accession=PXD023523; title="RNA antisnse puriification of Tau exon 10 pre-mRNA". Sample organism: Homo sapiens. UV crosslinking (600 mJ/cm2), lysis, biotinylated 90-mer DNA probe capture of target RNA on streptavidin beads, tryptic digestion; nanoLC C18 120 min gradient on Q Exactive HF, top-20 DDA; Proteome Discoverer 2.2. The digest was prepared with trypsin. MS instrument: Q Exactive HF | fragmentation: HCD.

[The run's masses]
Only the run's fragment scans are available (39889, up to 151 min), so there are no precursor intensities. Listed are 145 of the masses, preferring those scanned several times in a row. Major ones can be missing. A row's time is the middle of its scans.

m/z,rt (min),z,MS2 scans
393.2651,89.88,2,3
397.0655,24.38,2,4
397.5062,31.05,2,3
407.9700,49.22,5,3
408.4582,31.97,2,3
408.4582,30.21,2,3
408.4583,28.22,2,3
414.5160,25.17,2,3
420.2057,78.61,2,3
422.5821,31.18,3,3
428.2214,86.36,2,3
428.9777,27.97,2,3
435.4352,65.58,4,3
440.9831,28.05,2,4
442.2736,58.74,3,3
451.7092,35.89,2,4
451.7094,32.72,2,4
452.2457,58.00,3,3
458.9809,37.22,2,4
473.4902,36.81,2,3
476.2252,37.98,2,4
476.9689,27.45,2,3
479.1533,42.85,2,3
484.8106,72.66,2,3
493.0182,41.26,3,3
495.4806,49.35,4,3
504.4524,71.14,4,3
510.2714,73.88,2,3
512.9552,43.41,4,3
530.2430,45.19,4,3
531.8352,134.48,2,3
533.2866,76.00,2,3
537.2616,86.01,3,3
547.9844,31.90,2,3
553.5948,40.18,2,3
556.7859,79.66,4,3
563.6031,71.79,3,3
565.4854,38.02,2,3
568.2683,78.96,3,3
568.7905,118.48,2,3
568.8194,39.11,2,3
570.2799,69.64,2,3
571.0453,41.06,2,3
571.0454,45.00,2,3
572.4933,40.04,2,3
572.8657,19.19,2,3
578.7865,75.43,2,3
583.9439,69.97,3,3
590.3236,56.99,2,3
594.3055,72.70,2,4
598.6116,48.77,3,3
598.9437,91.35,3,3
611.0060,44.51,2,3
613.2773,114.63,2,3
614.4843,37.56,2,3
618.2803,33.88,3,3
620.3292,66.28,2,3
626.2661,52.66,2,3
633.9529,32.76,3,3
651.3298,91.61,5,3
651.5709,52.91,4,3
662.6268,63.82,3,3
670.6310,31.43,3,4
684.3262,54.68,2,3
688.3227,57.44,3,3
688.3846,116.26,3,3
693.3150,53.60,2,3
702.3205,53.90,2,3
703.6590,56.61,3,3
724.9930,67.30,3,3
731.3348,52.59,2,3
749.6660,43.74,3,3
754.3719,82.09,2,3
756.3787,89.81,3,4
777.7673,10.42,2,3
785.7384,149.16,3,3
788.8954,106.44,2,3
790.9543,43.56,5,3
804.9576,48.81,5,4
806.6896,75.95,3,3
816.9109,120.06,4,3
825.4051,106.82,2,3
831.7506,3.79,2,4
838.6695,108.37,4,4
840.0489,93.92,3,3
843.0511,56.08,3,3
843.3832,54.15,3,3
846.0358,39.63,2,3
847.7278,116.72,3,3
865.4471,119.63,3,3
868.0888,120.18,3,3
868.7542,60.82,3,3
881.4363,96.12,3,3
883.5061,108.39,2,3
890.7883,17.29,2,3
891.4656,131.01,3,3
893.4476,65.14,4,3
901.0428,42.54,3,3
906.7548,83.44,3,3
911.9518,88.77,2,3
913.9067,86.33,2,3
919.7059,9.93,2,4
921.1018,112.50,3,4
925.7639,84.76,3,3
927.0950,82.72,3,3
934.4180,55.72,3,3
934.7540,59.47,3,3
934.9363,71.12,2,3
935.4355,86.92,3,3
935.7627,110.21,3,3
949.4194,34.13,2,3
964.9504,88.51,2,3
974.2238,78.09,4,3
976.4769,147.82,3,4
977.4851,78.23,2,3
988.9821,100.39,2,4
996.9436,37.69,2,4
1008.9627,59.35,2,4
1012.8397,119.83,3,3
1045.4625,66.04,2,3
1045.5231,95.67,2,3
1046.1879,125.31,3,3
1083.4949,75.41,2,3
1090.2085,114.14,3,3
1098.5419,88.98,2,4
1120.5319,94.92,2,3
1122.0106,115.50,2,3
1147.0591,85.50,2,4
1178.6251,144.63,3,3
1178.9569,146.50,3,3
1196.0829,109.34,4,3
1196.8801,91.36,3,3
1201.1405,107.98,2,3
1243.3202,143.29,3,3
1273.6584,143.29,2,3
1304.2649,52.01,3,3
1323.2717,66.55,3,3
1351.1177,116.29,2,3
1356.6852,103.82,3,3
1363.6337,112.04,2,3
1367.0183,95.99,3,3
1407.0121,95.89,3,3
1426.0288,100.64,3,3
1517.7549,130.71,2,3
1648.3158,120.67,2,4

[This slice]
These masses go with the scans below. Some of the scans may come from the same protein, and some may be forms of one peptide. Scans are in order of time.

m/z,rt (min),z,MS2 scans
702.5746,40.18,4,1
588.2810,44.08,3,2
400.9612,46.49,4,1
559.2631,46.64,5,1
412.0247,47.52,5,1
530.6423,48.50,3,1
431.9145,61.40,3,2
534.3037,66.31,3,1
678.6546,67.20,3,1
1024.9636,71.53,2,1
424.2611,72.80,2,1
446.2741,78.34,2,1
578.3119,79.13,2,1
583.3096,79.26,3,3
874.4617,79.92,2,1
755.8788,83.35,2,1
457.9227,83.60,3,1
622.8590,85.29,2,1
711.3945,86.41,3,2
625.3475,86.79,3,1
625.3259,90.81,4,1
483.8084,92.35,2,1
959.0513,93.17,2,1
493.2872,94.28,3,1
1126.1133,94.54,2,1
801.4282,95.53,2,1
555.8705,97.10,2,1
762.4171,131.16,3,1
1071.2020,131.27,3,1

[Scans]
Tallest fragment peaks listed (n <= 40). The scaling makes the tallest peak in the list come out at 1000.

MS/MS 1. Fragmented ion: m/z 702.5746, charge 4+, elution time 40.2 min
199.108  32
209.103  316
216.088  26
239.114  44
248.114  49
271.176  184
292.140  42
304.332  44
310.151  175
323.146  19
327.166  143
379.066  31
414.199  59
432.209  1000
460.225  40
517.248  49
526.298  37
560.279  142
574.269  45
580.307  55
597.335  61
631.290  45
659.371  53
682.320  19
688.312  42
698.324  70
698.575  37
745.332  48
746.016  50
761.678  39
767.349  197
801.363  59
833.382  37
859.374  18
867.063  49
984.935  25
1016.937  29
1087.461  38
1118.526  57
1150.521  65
What it could be:
1. AHTPTPGIYM[+15.9949]GRPTHSGGGGGGGGGGGGGGGGR	90%
Peak assignments:
209.103 b2
292.140 b3-H2O
310.151 b3
460.225 y6
517.248 y7
574.269 y8
631.290 y9
688.312 y10
698.324 parent-NH3++++
698.575 parent-NH3++++ M+1
745.332 y11
767.349 y28+++
833.382 y22++
859.374 y13
867.063 y31+++
1016.937 y25++
1087.461 y17
1118.526 y28-CH4SO++
1150.521 y28++

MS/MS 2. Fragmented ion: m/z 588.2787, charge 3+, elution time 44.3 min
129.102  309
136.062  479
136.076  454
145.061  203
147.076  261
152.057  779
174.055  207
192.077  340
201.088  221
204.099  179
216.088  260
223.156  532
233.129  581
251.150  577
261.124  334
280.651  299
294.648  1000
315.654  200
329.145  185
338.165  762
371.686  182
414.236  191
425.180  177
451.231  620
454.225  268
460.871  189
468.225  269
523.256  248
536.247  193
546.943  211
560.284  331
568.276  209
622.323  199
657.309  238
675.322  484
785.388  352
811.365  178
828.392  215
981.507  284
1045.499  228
What it could be: no peptide assigned

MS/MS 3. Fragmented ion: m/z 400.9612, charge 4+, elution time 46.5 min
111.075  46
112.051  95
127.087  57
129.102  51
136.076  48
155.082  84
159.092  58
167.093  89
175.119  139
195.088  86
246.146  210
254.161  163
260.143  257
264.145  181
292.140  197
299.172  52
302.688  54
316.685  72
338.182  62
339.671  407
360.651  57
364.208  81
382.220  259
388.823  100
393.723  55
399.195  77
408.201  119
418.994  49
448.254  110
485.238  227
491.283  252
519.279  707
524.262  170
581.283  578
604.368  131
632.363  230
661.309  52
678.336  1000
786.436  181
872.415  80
What it could be:
1. RPQHLPGHPGWYR	99%
Peak assignments:
127.087 int. PG-CO
136.076 imm(Y)
155.082 int. PG
159.092 imm(W)
167.093 int. GH-CO
175.119 y1
195.088 int. GH
254.161 b2
260.143 b4++
292.140 int. PGH
316.685 b5++
338.182 y2
339.671 y5++
364.208 b3-H2O
382.220 b3
393.723 b7++
408.201 y6++
485.238 y8++
491.283 a4
519.279 b4
524.262 y3
581.283 y4
604.368 a5
632.363 b5
661.309 y5-NH3
678.336 y5
786.436 b7
872.415 y7

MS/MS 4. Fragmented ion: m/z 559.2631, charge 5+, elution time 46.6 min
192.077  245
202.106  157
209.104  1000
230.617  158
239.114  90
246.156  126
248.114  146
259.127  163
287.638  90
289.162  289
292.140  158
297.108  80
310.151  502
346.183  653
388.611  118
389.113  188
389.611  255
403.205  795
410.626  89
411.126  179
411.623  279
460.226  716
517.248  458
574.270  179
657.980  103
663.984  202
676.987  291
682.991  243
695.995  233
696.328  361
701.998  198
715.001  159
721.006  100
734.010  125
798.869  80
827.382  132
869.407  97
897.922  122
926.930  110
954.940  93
What it could be:
1. AHTPTPGIYMGRPTHSGGGGGGGGGGGGGGGGR isolated at M+1	90%
Peak assignments:
202.106 y5++
209.104 b2
230.617 y6++
239.114 int. HT
259.127 y7++
287.638 y8++
289.162 y3
292.140 b3-H2O
310.151 b3
346.183 y4
403.205 y5
460.226 y6
517.248 y7
574.270 y8
663.984 b21+++
682.991 b22+++
701.998 b23+++
721.006 b24+++

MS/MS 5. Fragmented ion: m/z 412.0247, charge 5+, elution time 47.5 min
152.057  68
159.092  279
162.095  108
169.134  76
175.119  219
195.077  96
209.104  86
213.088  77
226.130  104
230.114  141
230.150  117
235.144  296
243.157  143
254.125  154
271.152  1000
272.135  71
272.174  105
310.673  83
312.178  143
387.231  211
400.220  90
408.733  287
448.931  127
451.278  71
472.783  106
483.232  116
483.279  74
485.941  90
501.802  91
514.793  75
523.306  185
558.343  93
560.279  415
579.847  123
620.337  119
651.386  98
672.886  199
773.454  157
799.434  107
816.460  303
What it could be:
1. RNPDTQWITKPVHK[+43.0058]HR	90%
Peak assignments:
159.092 imm(W)
175.119 y1
213.088 int. PD
230.114 int. TQ
230.150 int. TK
243.157 a2
254.125 b2-NH3
271.152 b2
310.673 y4++
312.178 y2
400.220 y6-NH3++
408.733 y6++
448.931 y10+++
472.783 y7++
483.232 b4
483.279 y3
514.793 y8-NH3++
523.306 y8++
579.847 y9++
620.337 y4
672.886 y10++
799.434 y6-NH3
816.460 y6

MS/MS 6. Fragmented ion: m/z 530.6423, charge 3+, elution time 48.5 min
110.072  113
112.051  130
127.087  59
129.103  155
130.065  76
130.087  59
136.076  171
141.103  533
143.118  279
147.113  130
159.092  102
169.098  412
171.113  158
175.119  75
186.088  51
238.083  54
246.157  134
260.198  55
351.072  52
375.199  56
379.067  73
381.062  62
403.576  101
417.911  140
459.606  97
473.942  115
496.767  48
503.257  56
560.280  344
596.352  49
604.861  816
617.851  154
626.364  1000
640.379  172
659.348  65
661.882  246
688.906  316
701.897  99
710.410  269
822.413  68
What it could be:
1. VAPAPARPSGPSK[+43.0058]ALK	30%
Peak assignments:
129.103 y1-H2O
130.087 y1-NH3
143.118 a2
147.113 y1
171.113 b2
260.198 y2
473.942 y14+++
617.851 y12-NH3++
626.364 y12++
661.882 y13++
701.897 y14-NH3++
710.410 y14++

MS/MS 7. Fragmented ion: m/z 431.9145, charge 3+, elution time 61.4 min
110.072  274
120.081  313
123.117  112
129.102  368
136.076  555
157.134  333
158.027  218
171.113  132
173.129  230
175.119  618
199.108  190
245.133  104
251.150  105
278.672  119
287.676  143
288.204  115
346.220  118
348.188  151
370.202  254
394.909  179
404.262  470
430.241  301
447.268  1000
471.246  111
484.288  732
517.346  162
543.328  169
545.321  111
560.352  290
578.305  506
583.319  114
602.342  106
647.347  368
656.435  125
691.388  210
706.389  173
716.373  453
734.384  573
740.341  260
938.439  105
What it could be:
1. IRVDYSITK[+43.0058]R	90%
Peak assignments:
136.076 imm(Y)
175.119 y1
346.220 y2
430.241 y3-NH3
447.268 y3
484.288 b4
543.328 y4-NH3
560.352 y4
647.347 b5
706.389 a6
716.373 b6-H2O
734.384 b6

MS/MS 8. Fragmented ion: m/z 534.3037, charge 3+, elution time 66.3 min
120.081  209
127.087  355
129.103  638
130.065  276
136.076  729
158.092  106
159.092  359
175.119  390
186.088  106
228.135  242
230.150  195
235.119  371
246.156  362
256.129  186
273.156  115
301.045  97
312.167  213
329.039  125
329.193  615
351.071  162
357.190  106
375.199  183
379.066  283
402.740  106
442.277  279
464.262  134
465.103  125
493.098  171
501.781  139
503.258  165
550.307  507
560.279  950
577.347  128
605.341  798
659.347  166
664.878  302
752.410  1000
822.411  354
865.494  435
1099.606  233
What it could be:
1. TK[+43.0058]TKPHLFYIPGR	75%
2. [+43.0058]-TKTKPHLFYIPGR	15%
Too few site-determining ions to place the modification firmly.
Peak assignments for the first candidate:
120.081 imm(F)
136.076 imm(Y)
158.092 y1-NH3
175.119 y1
230.150 int. TK
235.119 int. PH
256.129 b2-NH3
273.156 b2
312.167 y3-NH3
329.193 y3
442.277 y4
464.262 int. TKPH
501.781 y8++
550.307 y9++
605.341 y5
664.878 y11++
752.410 y6
865.494 y7
1099.606 y9

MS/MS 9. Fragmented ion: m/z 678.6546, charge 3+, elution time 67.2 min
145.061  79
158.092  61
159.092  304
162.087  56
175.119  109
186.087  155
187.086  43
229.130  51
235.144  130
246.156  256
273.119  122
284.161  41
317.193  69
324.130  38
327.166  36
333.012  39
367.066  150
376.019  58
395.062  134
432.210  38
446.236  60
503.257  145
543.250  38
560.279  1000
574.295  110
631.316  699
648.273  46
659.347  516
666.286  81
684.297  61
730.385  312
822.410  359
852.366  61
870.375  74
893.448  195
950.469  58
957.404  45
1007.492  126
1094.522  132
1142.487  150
What it could be: no peptide assigned

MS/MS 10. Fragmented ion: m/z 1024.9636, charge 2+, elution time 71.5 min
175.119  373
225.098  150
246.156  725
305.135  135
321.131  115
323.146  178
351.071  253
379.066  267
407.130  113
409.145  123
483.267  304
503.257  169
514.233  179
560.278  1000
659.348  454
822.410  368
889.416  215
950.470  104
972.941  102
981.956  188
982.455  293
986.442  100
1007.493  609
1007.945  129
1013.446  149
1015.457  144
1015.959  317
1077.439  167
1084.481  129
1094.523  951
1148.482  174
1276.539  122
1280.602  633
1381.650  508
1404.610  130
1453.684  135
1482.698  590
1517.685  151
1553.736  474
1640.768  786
What it could be:
1. TPM[+15.9949]SVLQQAGGSMM[+15.9949]DGPGPR	50%
2. TPM[+15.9949]SVLQQAGGSM[+15.9949]MDGPGPR	40%
Too few site-determining ions to place the modification firmly.
Peak assignments for the first candidate:
175.119 y1
483.267 y5
514.233 b5-H2O
1013.446 y11-CH4SO
1015.959 parent-H2O++
1077.439 y11
1084.481 y12-CH4SO
1148.482 y12
1276.539 y13
1404.610 y14
1453.684 y15-CH4SO
1517.685 y15

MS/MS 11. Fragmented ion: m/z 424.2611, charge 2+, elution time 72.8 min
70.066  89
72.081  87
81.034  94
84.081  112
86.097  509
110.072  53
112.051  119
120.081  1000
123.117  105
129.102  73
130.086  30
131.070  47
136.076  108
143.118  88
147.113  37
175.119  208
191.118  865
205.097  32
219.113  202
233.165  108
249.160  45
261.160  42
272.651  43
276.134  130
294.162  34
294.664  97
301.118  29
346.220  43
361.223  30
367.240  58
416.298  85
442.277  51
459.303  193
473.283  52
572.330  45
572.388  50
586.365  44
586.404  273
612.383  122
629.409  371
What it could be:
1. AFGILK[+43.0058]R	90%
Peak assignments:
86.097 imm(L/I)
120.081 imm(F)
175.119 y1
191.118 a2
205.097 int. FG
219.113 b2
276.134 b3
346.220 y2
442.277 y3-NH3
459.303 y3
572.388 y4
612.383 y5-NH3
629.409 y5

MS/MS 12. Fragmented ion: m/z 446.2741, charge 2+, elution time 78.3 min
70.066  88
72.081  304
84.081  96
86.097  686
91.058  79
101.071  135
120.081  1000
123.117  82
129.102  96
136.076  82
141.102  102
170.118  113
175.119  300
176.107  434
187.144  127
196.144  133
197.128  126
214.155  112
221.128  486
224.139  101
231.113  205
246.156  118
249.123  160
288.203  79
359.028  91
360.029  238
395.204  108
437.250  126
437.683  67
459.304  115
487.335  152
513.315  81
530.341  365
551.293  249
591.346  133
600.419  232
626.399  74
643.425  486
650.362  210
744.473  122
What it could be:
1. FTLAK[+43.0058]IR	90%
Peak assignments:
86.097 imm(L/I)
120.081 imm(F)
175.119 y1
221.128 a2
231.113 b2-H2O
249.123 b2
288.203 y2
459.304 y3
513.315 y4-NH3
530.341 y4
626.399 y5-NH3
643.425 y5
744.473 y6

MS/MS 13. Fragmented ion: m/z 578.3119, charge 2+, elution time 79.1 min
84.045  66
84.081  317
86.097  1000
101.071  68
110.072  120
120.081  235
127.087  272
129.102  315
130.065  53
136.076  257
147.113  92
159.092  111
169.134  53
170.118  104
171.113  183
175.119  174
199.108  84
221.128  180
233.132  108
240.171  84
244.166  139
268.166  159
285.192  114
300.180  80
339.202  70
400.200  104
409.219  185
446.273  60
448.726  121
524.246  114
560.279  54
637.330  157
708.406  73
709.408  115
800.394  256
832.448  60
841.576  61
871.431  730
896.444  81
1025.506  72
What it could be:
1. IK[+43.0058]AYIDSFR	85%
Peak assignments:
86.097 imm(L/I)
120.081 imm(F)
136.076 imm(Y)
175.119 y1
268.166 b2-NH3
285.192 b2
339.202 b3-NH3
409.219 y3
524.246 y4
637.330 y5
800.394 y6
871.431 y7
1025.506 y8-NH3

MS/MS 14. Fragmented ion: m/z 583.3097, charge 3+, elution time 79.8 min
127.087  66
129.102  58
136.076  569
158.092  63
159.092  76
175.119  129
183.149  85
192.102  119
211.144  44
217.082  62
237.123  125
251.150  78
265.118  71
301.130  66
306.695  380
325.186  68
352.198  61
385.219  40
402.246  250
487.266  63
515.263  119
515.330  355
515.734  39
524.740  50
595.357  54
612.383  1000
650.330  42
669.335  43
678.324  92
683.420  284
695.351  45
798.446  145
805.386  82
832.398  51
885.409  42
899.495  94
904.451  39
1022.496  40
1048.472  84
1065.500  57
What it could be: unassigned

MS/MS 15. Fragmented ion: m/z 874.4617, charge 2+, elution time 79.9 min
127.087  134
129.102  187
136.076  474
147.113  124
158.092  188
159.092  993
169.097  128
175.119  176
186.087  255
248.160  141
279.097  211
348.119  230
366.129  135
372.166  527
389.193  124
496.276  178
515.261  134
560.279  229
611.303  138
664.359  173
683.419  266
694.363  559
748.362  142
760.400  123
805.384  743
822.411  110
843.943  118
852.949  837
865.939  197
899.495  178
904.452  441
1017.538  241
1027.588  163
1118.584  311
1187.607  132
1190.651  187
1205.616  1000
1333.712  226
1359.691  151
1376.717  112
What it could be: unknown

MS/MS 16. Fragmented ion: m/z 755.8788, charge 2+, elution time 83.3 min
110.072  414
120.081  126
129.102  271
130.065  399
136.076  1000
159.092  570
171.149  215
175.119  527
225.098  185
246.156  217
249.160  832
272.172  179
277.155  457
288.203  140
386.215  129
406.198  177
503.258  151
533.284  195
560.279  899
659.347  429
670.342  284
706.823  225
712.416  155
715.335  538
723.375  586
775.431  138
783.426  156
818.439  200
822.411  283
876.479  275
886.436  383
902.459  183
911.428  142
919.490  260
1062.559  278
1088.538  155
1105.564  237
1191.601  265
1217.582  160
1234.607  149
What it could be:
1. LYEWTTEK[+43.0058]ELR	85%
Peak assignments:
136.076 imm(Y)
159.092 imm(W)
175.119 y1
249.160 a2
277.155 b2
288.203 y2
406.198 b3
818.439 y6
902.459 y7-NH3
919.490 y7
1088.538 y8-NH3
1105.564 y8
1217.582 y9-NH3
1234.607 y9

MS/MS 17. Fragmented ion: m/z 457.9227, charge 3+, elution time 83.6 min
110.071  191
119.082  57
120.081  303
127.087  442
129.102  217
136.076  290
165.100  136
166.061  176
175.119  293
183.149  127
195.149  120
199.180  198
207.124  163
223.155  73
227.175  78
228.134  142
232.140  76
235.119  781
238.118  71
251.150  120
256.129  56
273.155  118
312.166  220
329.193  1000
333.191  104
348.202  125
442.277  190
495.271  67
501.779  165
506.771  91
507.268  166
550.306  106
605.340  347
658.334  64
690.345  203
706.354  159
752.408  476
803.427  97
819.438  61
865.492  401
What it could be:
1. TK[+43.0058]PHLFYIPGR	80%
2. [+43.0058]-TKPHLFYIPGR	5%
Too few site-determining ions to place the modification firmly.
Peak assignments for the first candidate:
110.071 imm(H)
120.081 imm(F)
136.076 imm(Y)
165.100 y3++
175.119 y1
207.124 int. PH-CO
223.155 int. HL-CO
232.140 y2
235.119 int. PH
251.150 int. HL
256.129 b2-NH3
273.155 b2
312.166 y3-NH3
329.193 y3
348.202 int. PHL
442.277 y4
495.271 int. PHLF
501.779 y8++
507.268 b4
550.306 y9++
605.340 y5
658.334 int. PHLFY
752.408 y6
865.492 y7

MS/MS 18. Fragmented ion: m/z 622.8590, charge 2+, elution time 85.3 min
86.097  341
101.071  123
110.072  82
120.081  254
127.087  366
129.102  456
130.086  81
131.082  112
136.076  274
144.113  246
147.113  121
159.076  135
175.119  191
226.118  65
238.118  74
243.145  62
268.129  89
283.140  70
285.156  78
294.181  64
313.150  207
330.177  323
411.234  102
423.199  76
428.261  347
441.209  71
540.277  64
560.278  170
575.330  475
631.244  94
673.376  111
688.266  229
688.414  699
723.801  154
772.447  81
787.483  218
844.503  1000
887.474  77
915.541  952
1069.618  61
What it could be:
1. SAK[+43.0058]AGVIFPVGR	90%
Peak assignments:
86.097 imm(L/I)
120.081 imm(F)
131.082 a2
159.076 b2
175.119 y1
243.145 int. AK[+43.0058]
313.150 b3-NH3
330.177 b3
411.234 y4-NH3
428.261 y4
441.209 b5-NH3
540.277 b6-NH3
575.330 y5
688.414 y6
787.483 y7
844.503 y8
915.541 y9
1069.618 y10-NH3

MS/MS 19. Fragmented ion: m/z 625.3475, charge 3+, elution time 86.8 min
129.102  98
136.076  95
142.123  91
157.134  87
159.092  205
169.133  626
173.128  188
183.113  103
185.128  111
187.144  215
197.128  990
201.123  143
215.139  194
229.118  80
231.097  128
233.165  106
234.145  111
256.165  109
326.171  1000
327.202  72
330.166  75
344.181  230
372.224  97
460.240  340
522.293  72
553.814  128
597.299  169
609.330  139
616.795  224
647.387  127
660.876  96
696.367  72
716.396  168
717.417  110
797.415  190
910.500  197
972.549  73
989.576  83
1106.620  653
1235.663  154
What it could be:
1. LTEVPVEPVLTVHPESK	99%
Peak assignments:
129.102 y1-H2O
173.128 int. TV-CO
183.113 int. TV-H2O
187.144 a2
197.128 b2-H2O
201.123 int. TV
215.139 b2
229.118 int. EV
231.097 int. TE
234.145 y2
326.171 b3-H2O
330.166 int. TEV
344.181 b3
460.240 y4
522.293 b5-H2O
553.814 y10++
597.299 y5
609.330 y11-H2O++
647.387 int. PVLTVH
696.367 y6
716.396 y13++
797.415 y7
910.500 y8
1106.620 y10
1235.663 y11

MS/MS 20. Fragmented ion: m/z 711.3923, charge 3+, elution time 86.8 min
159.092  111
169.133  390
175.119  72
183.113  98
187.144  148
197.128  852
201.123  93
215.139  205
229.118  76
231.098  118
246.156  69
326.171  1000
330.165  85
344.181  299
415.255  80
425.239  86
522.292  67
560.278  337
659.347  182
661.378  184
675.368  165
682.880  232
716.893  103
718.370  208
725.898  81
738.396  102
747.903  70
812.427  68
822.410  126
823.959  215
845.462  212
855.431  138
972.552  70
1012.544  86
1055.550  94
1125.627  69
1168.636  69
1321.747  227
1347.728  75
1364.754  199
What it could be:
1. LTEVPVEPVLTVHPESK[+43.0058]SK	35%
Peak assignments:
183.113 int. TV-H2O
187.144 a2
197.128 b2-H2O
201.123 int. TV
215.139 b2
229.118 int. EV
231.098 int. TE
326.171 b3-H2O
330.165 int. TEV
344.181 b3
425.239 b4-H2O
522.292 b5-H2O
682.880 y12++
718.370 y6
738.396 y13-H2O++
845.462 y15++
855.431 y7
1055.550 y9
1168.636 y10
1347.728 y12-NH3
1364.754 y12

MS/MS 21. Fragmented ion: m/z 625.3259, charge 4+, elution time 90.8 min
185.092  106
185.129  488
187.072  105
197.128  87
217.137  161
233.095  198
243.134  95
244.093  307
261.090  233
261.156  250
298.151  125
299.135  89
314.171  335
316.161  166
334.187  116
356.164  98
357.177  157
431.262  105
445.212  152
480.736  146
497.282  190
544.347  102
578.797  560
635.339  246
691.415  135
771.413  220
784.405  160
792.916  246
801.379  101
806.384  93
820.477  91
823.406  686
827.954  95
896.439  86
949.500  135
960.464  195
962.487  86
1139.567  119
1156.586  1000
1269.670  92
What it could be:
1. AIEMLGGELGSK[+43.0058]IPVHPNDHVNK	50%
Peak assignments:
185.129 b2
187.072 int. GE
197.128 int. PV
233.095 int. EM-CO
243.134 int. IE
244.093 int. GGE
261.090 int. EM
261.156 y2
298.151 int. GSK[+43.0058]-H2O
314.171 b3
316.161 int. GSK[+43.0058]
334.187 int. PVH
357.177 int. LGGE
445.212 b4
480.736 y8++
497.282 y4
578.797 y10++
635.339 y11++
784.405 y14-NH3++
792.916 y14++
801.379 b8
806.384 y7-NH3
823.406 y7
960.464 y8
962.487 y18-NH3++
1139.567 y10-NH3
1156.586 y10
1269.670 y11

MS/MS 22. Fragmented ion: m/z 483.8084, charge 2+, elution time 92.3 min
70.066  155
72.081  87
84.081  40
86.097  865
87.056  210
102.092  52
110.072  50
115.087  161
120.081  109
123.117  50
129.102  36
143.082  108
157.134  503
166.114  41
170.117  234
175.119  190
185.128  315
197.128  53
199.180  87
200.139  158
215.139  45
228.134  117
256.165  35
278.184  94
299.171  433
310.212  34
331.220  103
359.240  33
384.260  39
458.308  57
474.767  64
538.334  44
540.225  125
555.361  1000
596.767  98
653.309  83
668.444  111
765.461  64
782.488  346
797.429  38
What it could be: no peptide assigned

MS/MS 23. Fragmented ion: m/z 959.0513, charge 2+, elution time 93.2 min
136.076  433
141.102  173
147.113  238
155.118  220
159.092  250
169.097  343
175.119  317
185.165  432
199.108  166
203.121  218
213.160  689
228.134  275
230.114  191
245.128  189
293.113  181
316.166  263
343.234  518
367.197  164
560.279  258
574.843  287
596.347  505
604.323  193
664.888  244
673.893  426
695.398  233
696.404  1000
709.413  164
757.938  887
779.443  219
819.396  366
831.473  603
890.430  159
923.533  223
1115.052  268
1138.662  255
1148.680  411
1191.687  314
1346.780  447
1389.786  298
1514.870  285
What it could be: no peptide assigned

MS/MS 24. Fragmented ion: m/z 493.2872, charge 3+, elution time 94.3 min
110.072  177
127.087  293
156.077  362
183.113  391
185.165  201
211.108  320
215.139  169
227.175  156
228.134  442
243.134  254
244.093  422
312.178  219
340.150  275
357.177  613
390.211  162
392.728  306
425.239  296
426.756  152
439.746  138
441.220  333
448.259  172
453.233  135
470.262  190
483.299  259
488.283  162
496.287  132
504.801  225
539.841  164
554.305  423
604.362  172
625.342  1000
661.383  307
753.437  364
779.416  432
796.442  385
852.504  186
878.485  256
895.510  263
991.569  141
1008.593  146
What it could be:
1. LNELLVK[+43.0058]ALERH	90%
Peak assignments:
110.072 imm(H)
156.077 y1
211.108 b2-NH3
215.139 int. EL-CO
227.175 int. LL
228.134 b2
243.134 int. EL
244.093 int. NE
312.178 y2
340.150 b3-NH3
357.177 b3
390.211 y6-NH3++
439.746 y7-NH3++
441.220 y3
448.259 y7++
453.233 b4-NH3
470.262 b4
496.287 y8-NH3++
504.801 y8++
554.305 y4
625.342 y5
779.416 y6-NH3
796.442 y6
878.485 y7-NH3
895.510 y7
991.569 y8-NH3
1008.593 y8

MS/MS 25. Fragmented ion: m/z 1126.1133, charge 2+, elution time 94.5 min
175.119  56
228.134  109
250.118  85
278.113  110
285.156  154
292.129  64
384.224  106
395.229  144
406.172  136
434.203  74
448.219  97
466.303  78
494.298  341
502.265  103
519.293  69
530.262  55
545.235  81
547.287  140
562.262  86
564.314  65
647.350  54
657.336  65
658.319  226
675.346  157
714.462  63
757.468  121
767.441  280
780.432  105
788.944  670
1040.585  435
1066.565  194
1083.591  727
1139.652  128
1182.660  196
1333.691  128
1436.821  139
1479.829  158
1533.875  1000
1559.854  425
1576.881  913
What it could be:
1. VGINYQPPTVVPGGDLAK[+43.0058]VQR	35%
Peak assignments:
175.119 y1
228.134 int. IN
250.118 int. NY-CO
278.113 int. NY
285.156 int. GIN
292.129 int. YQ
384.224 b4
395.229 int. PPTV
406.172 int. NYQ
448.219 int. GINY
494.298 int. PPTVV
519.293 a5
530.262 b5-NH3
547.287 b5
647.350 a6
657.336 b6-H2O
658.319 b6-NH3
675.346 b6
757.468 y6
780.432 y15-NH3++
788.944 y15++
1066.565 y10-NH3
1083.591 y10
1182.660 y11
1479.829 y14
1559.854 y15-NH3
1576.881 y15

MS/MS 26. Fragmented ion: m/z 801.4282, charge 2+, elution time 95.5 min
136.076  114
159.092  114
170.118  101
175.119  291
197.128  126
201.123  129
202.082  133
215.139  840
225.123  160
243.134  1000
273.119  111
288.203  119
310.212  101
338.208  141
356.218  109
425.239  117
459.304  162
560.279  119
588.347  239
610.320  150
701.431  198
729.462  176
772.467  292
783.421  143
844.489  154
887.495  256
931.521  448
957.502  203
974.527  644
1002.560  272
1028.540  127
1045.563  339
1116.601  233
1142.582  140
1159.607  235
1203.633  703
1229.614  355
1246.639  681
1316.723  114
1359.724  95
What it could be:
1. ELISNASDALEK[+43.0058]LR	90%
Peak assignments:
175.119 y1
201.123 int. IS
202.082 int. SN
215.139 a2
225.123 b2-H2O
243.134 b2
273.119 int. SNA
288.203 y2
338.208 b3-H2O
356.218 b3
425.239 b4-H2O
459.304 y3
588.347 y4
610.320 b6-H2O
701.431 y5
772.467 y6
887.495 y7
957.502 y8-NH3
974.527 y8
1028.540 y9-NH3
1045.563 y9
1142.582 y10-NH3
1159.607 y10
1229.614 y11-NH3
1246.639 y11
1359.724 y12

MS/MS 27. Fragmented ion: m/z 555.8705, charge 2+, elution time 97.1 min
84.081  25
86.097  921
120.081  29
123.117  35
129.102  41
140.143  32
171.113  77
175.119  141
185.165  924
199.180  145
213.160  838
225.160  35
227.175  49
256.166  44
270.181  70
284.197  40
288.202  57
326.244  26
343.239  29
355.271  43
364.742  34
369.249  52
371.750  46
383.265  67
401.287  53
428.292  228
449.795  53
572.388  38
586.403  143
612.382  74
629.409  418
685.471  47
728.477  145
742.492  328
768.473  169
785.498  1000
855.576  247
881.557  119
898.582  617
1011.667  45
What it could be:
1. VLIGVGK[+43.0058]LLR	90%
Peak assignments:
86.097 imm(L/I)
171.113 int. IG
175.119 y1
185.165 a2
199.180 int. LI-CO
213.160 b2
227.175 int. LI
270.181 int. IGV
284.197 int. LIG
288.202 y2
326.244 b3
355.271 a4
364.742 y6++
383.265 b4
401.287 y3
449.795 y8++
572.388 y4
612.382 y5-NH3
629.409 y5
728.477 y6
768.473 y7-NH3
785.498 y7
881.557 y8-NH3
898.582 y8
1011.667 y9

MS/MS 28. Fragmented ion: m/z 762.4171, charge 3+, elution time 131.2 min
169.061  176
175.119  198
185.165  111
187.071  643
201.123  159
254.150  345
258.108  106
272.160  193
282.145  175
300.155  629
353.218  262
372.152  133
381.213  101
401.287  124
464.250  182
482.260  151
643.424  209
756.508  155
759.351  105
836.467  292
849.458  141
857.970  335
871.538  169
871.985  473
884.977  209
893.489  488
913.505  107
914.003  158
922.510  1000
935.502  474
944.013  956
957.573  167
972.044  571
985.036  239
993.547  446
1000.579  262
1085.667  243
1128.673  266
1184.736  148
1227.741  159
What it could be:
1. EGIVTATEQEVKEDIAK[+43.0058]LLR	85%
Peak assignments:
169.061 b2-H2O
175.119 y1
187.071 b2
201.123 int. VT
258.108 int. EQ
272.160 a3
282.145 b3-H2O
300.155 b3
381.213 b4-H2O
401.287 y3
482.260 b5-H2O
643.424 y5
756.508 y6
849.458 y14-NH3++
857.970 y14++
871.538 y7
884.977 y15-NH3++
893.489 y15++
935.502 y16-NH3++
944.013 y16++
985.036 y17-NH3++
993.547 y17++
1000.579 y8
1128.673 y9
1227.741 y10

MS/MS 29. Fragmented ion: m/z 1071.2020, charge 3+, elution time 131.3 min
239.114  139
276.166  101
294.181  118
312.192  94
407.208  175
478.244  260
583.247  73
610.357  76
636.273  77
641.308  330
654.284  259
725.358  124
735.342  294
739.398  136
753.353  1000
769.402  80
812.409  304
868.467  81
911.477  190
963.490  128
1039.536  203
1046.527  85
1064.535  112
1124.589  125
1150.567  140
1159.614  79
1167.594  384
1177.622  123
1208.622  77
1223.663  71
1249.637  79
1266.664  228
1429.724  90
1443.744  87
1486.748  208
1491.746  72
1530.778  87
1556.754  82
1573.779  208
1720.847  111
What it could be:
1. THTQDAVPLTLGQEFSGYVQQVK[+43.0058]YAMTR	90%
Peak assignments:
239.114 b2
276.166 y2
294.181 int. PLT-H2O
312.192 int. PLT
407.208 y3
478.244 y4
583.247 b5
610.357 int. PLTLGQ
636.273 b6-H2O
641.308 y5
654.284 b6
725.358 a7
735.342 b7-H2O
753.353 b7
812.409 y6
911.477 y7
963.490 b9
1039.536 y8
1046.527 b10-H2O
1064.535 b10
1150.567 y9-NH3
1159.614 b11-H2O
1167.594 y9
1177.622 b11
1249.637 y10-NH3
1266.664 y10
1429.724 y11
1486.748 y12
1491.746 b14
1556.754 y13-NH3
1573.779 y13
1720.847 y14

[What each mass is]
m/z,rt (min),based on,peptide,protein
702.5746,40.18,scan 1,AHTPTPGIYM[+15.9949]GRPTHSGGGGGGGGGGGGGGGGR,TRA2A
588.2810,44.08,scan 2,unknown,-
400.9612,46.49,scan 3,RPQHLPGHPGWYR,POLG
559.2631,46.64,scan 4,AHTPTPGIYMGRPTHSGGGGGGGGGGGGGGGGR isolated at M+1,TRA2A
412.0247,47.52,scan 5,RNPDTQWITKPVHK[+43.0058]HR,RPL15
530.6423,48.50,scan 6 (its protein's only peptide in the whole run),VAPAPARPSGPSK[+43.0058]ALK (only a guess),"ARCN1, if the peptide is right (rests on one peptide)"
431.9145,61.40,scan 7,IRVDYSITK[+43.0058]R,TRA2A
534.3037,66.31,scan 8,TK[+43.0058]TKPHLFYIPGR (site uncertain),PNN
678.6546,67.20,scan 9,unknown,-
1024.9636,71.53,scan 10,TPM[+15.9949]SVLQQAGGSMM[+15.9949]DGPGPR (site uncertain),SRRM2
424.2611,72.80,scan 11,AFGILK[+43.0058]R,FH
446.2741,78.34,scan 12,FTLAK[+43.0058]IR,RPS9
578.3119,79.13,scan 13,IK[+43.0058]AYIDSFR,DARS1
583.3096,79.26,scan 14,unknown,-
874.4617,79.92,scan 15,unknown,-
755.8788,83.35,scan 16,LYEWTTEK[+43.0058]ELR,DDB1
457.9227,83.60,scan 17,TK[+43.0058]PHLFYIPGR (site uncertain),PNN
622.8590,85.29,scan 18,SAK[+43.0058]AGVIFPVGR,MACROH2A1
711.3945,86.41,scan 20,LTEVPVEPVLTVHPESK[+43.0058]SK (only a guess),"PNN, if the peptide is right"
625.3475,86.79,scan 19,LTEVPVEPVLTVHPESK,PNN
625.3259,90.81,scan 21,AIEMLGGELGSK[+43.0058]IPVHPNDHVNK (uncertain),"FH, if the peptide is right"
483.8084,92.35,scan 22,unknown,-
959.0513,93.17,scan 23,unknown,-
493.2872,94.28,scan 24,LNELLVK[+43.0058]ALERH,TRAP1
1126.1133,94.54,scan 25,VGINYQPPTVVPGGDLAK[+43.0058]VQR (only a guess),"TUBA1B (or a close relative), if the peptide is right"
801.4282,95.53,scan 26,ELISNASDALEK[+43.0058]LR,TRAP1
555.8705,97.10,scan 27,VLIGVGK[+43.0058]LLR,SF3B3
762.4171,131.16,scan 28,EGIVTATEQEVKEDIAK[+43.0058]LLR,TRAP1
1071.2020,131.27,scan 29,THTQDAVPLTLGQEFSGYVQQVK[+43.0058]YAMTR,FH

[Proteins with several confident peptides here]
- Scans 1, 4 and 7: 2 peptides of Transformer-2 protein homolog alpha (TRA2A, Q13595). These scans cover residues 190-232 of its 282 residues.
- Scans 8, 17 and 19: 3 peptides of Pinin (PNN, Q9H307). These scans cover residues 235-247 and 537-553 of its 717 residues. Scan 20 may belong here too.
- Scans 11 and 29: 2 peptides of Fumarate hydratase, mitochondrial (FH, P07954). These scans cover residues 95-101 and 234-261 of its 510 residues. Scan 21 may belong here too.
- Scans 24, 26 and 28: 3 peptides of Heat shock protein 75 kDa, mitochondrial (TRAP1, Q12931). These scans cover residues 115-128, 450-469 and 693-704 of its 704 residues.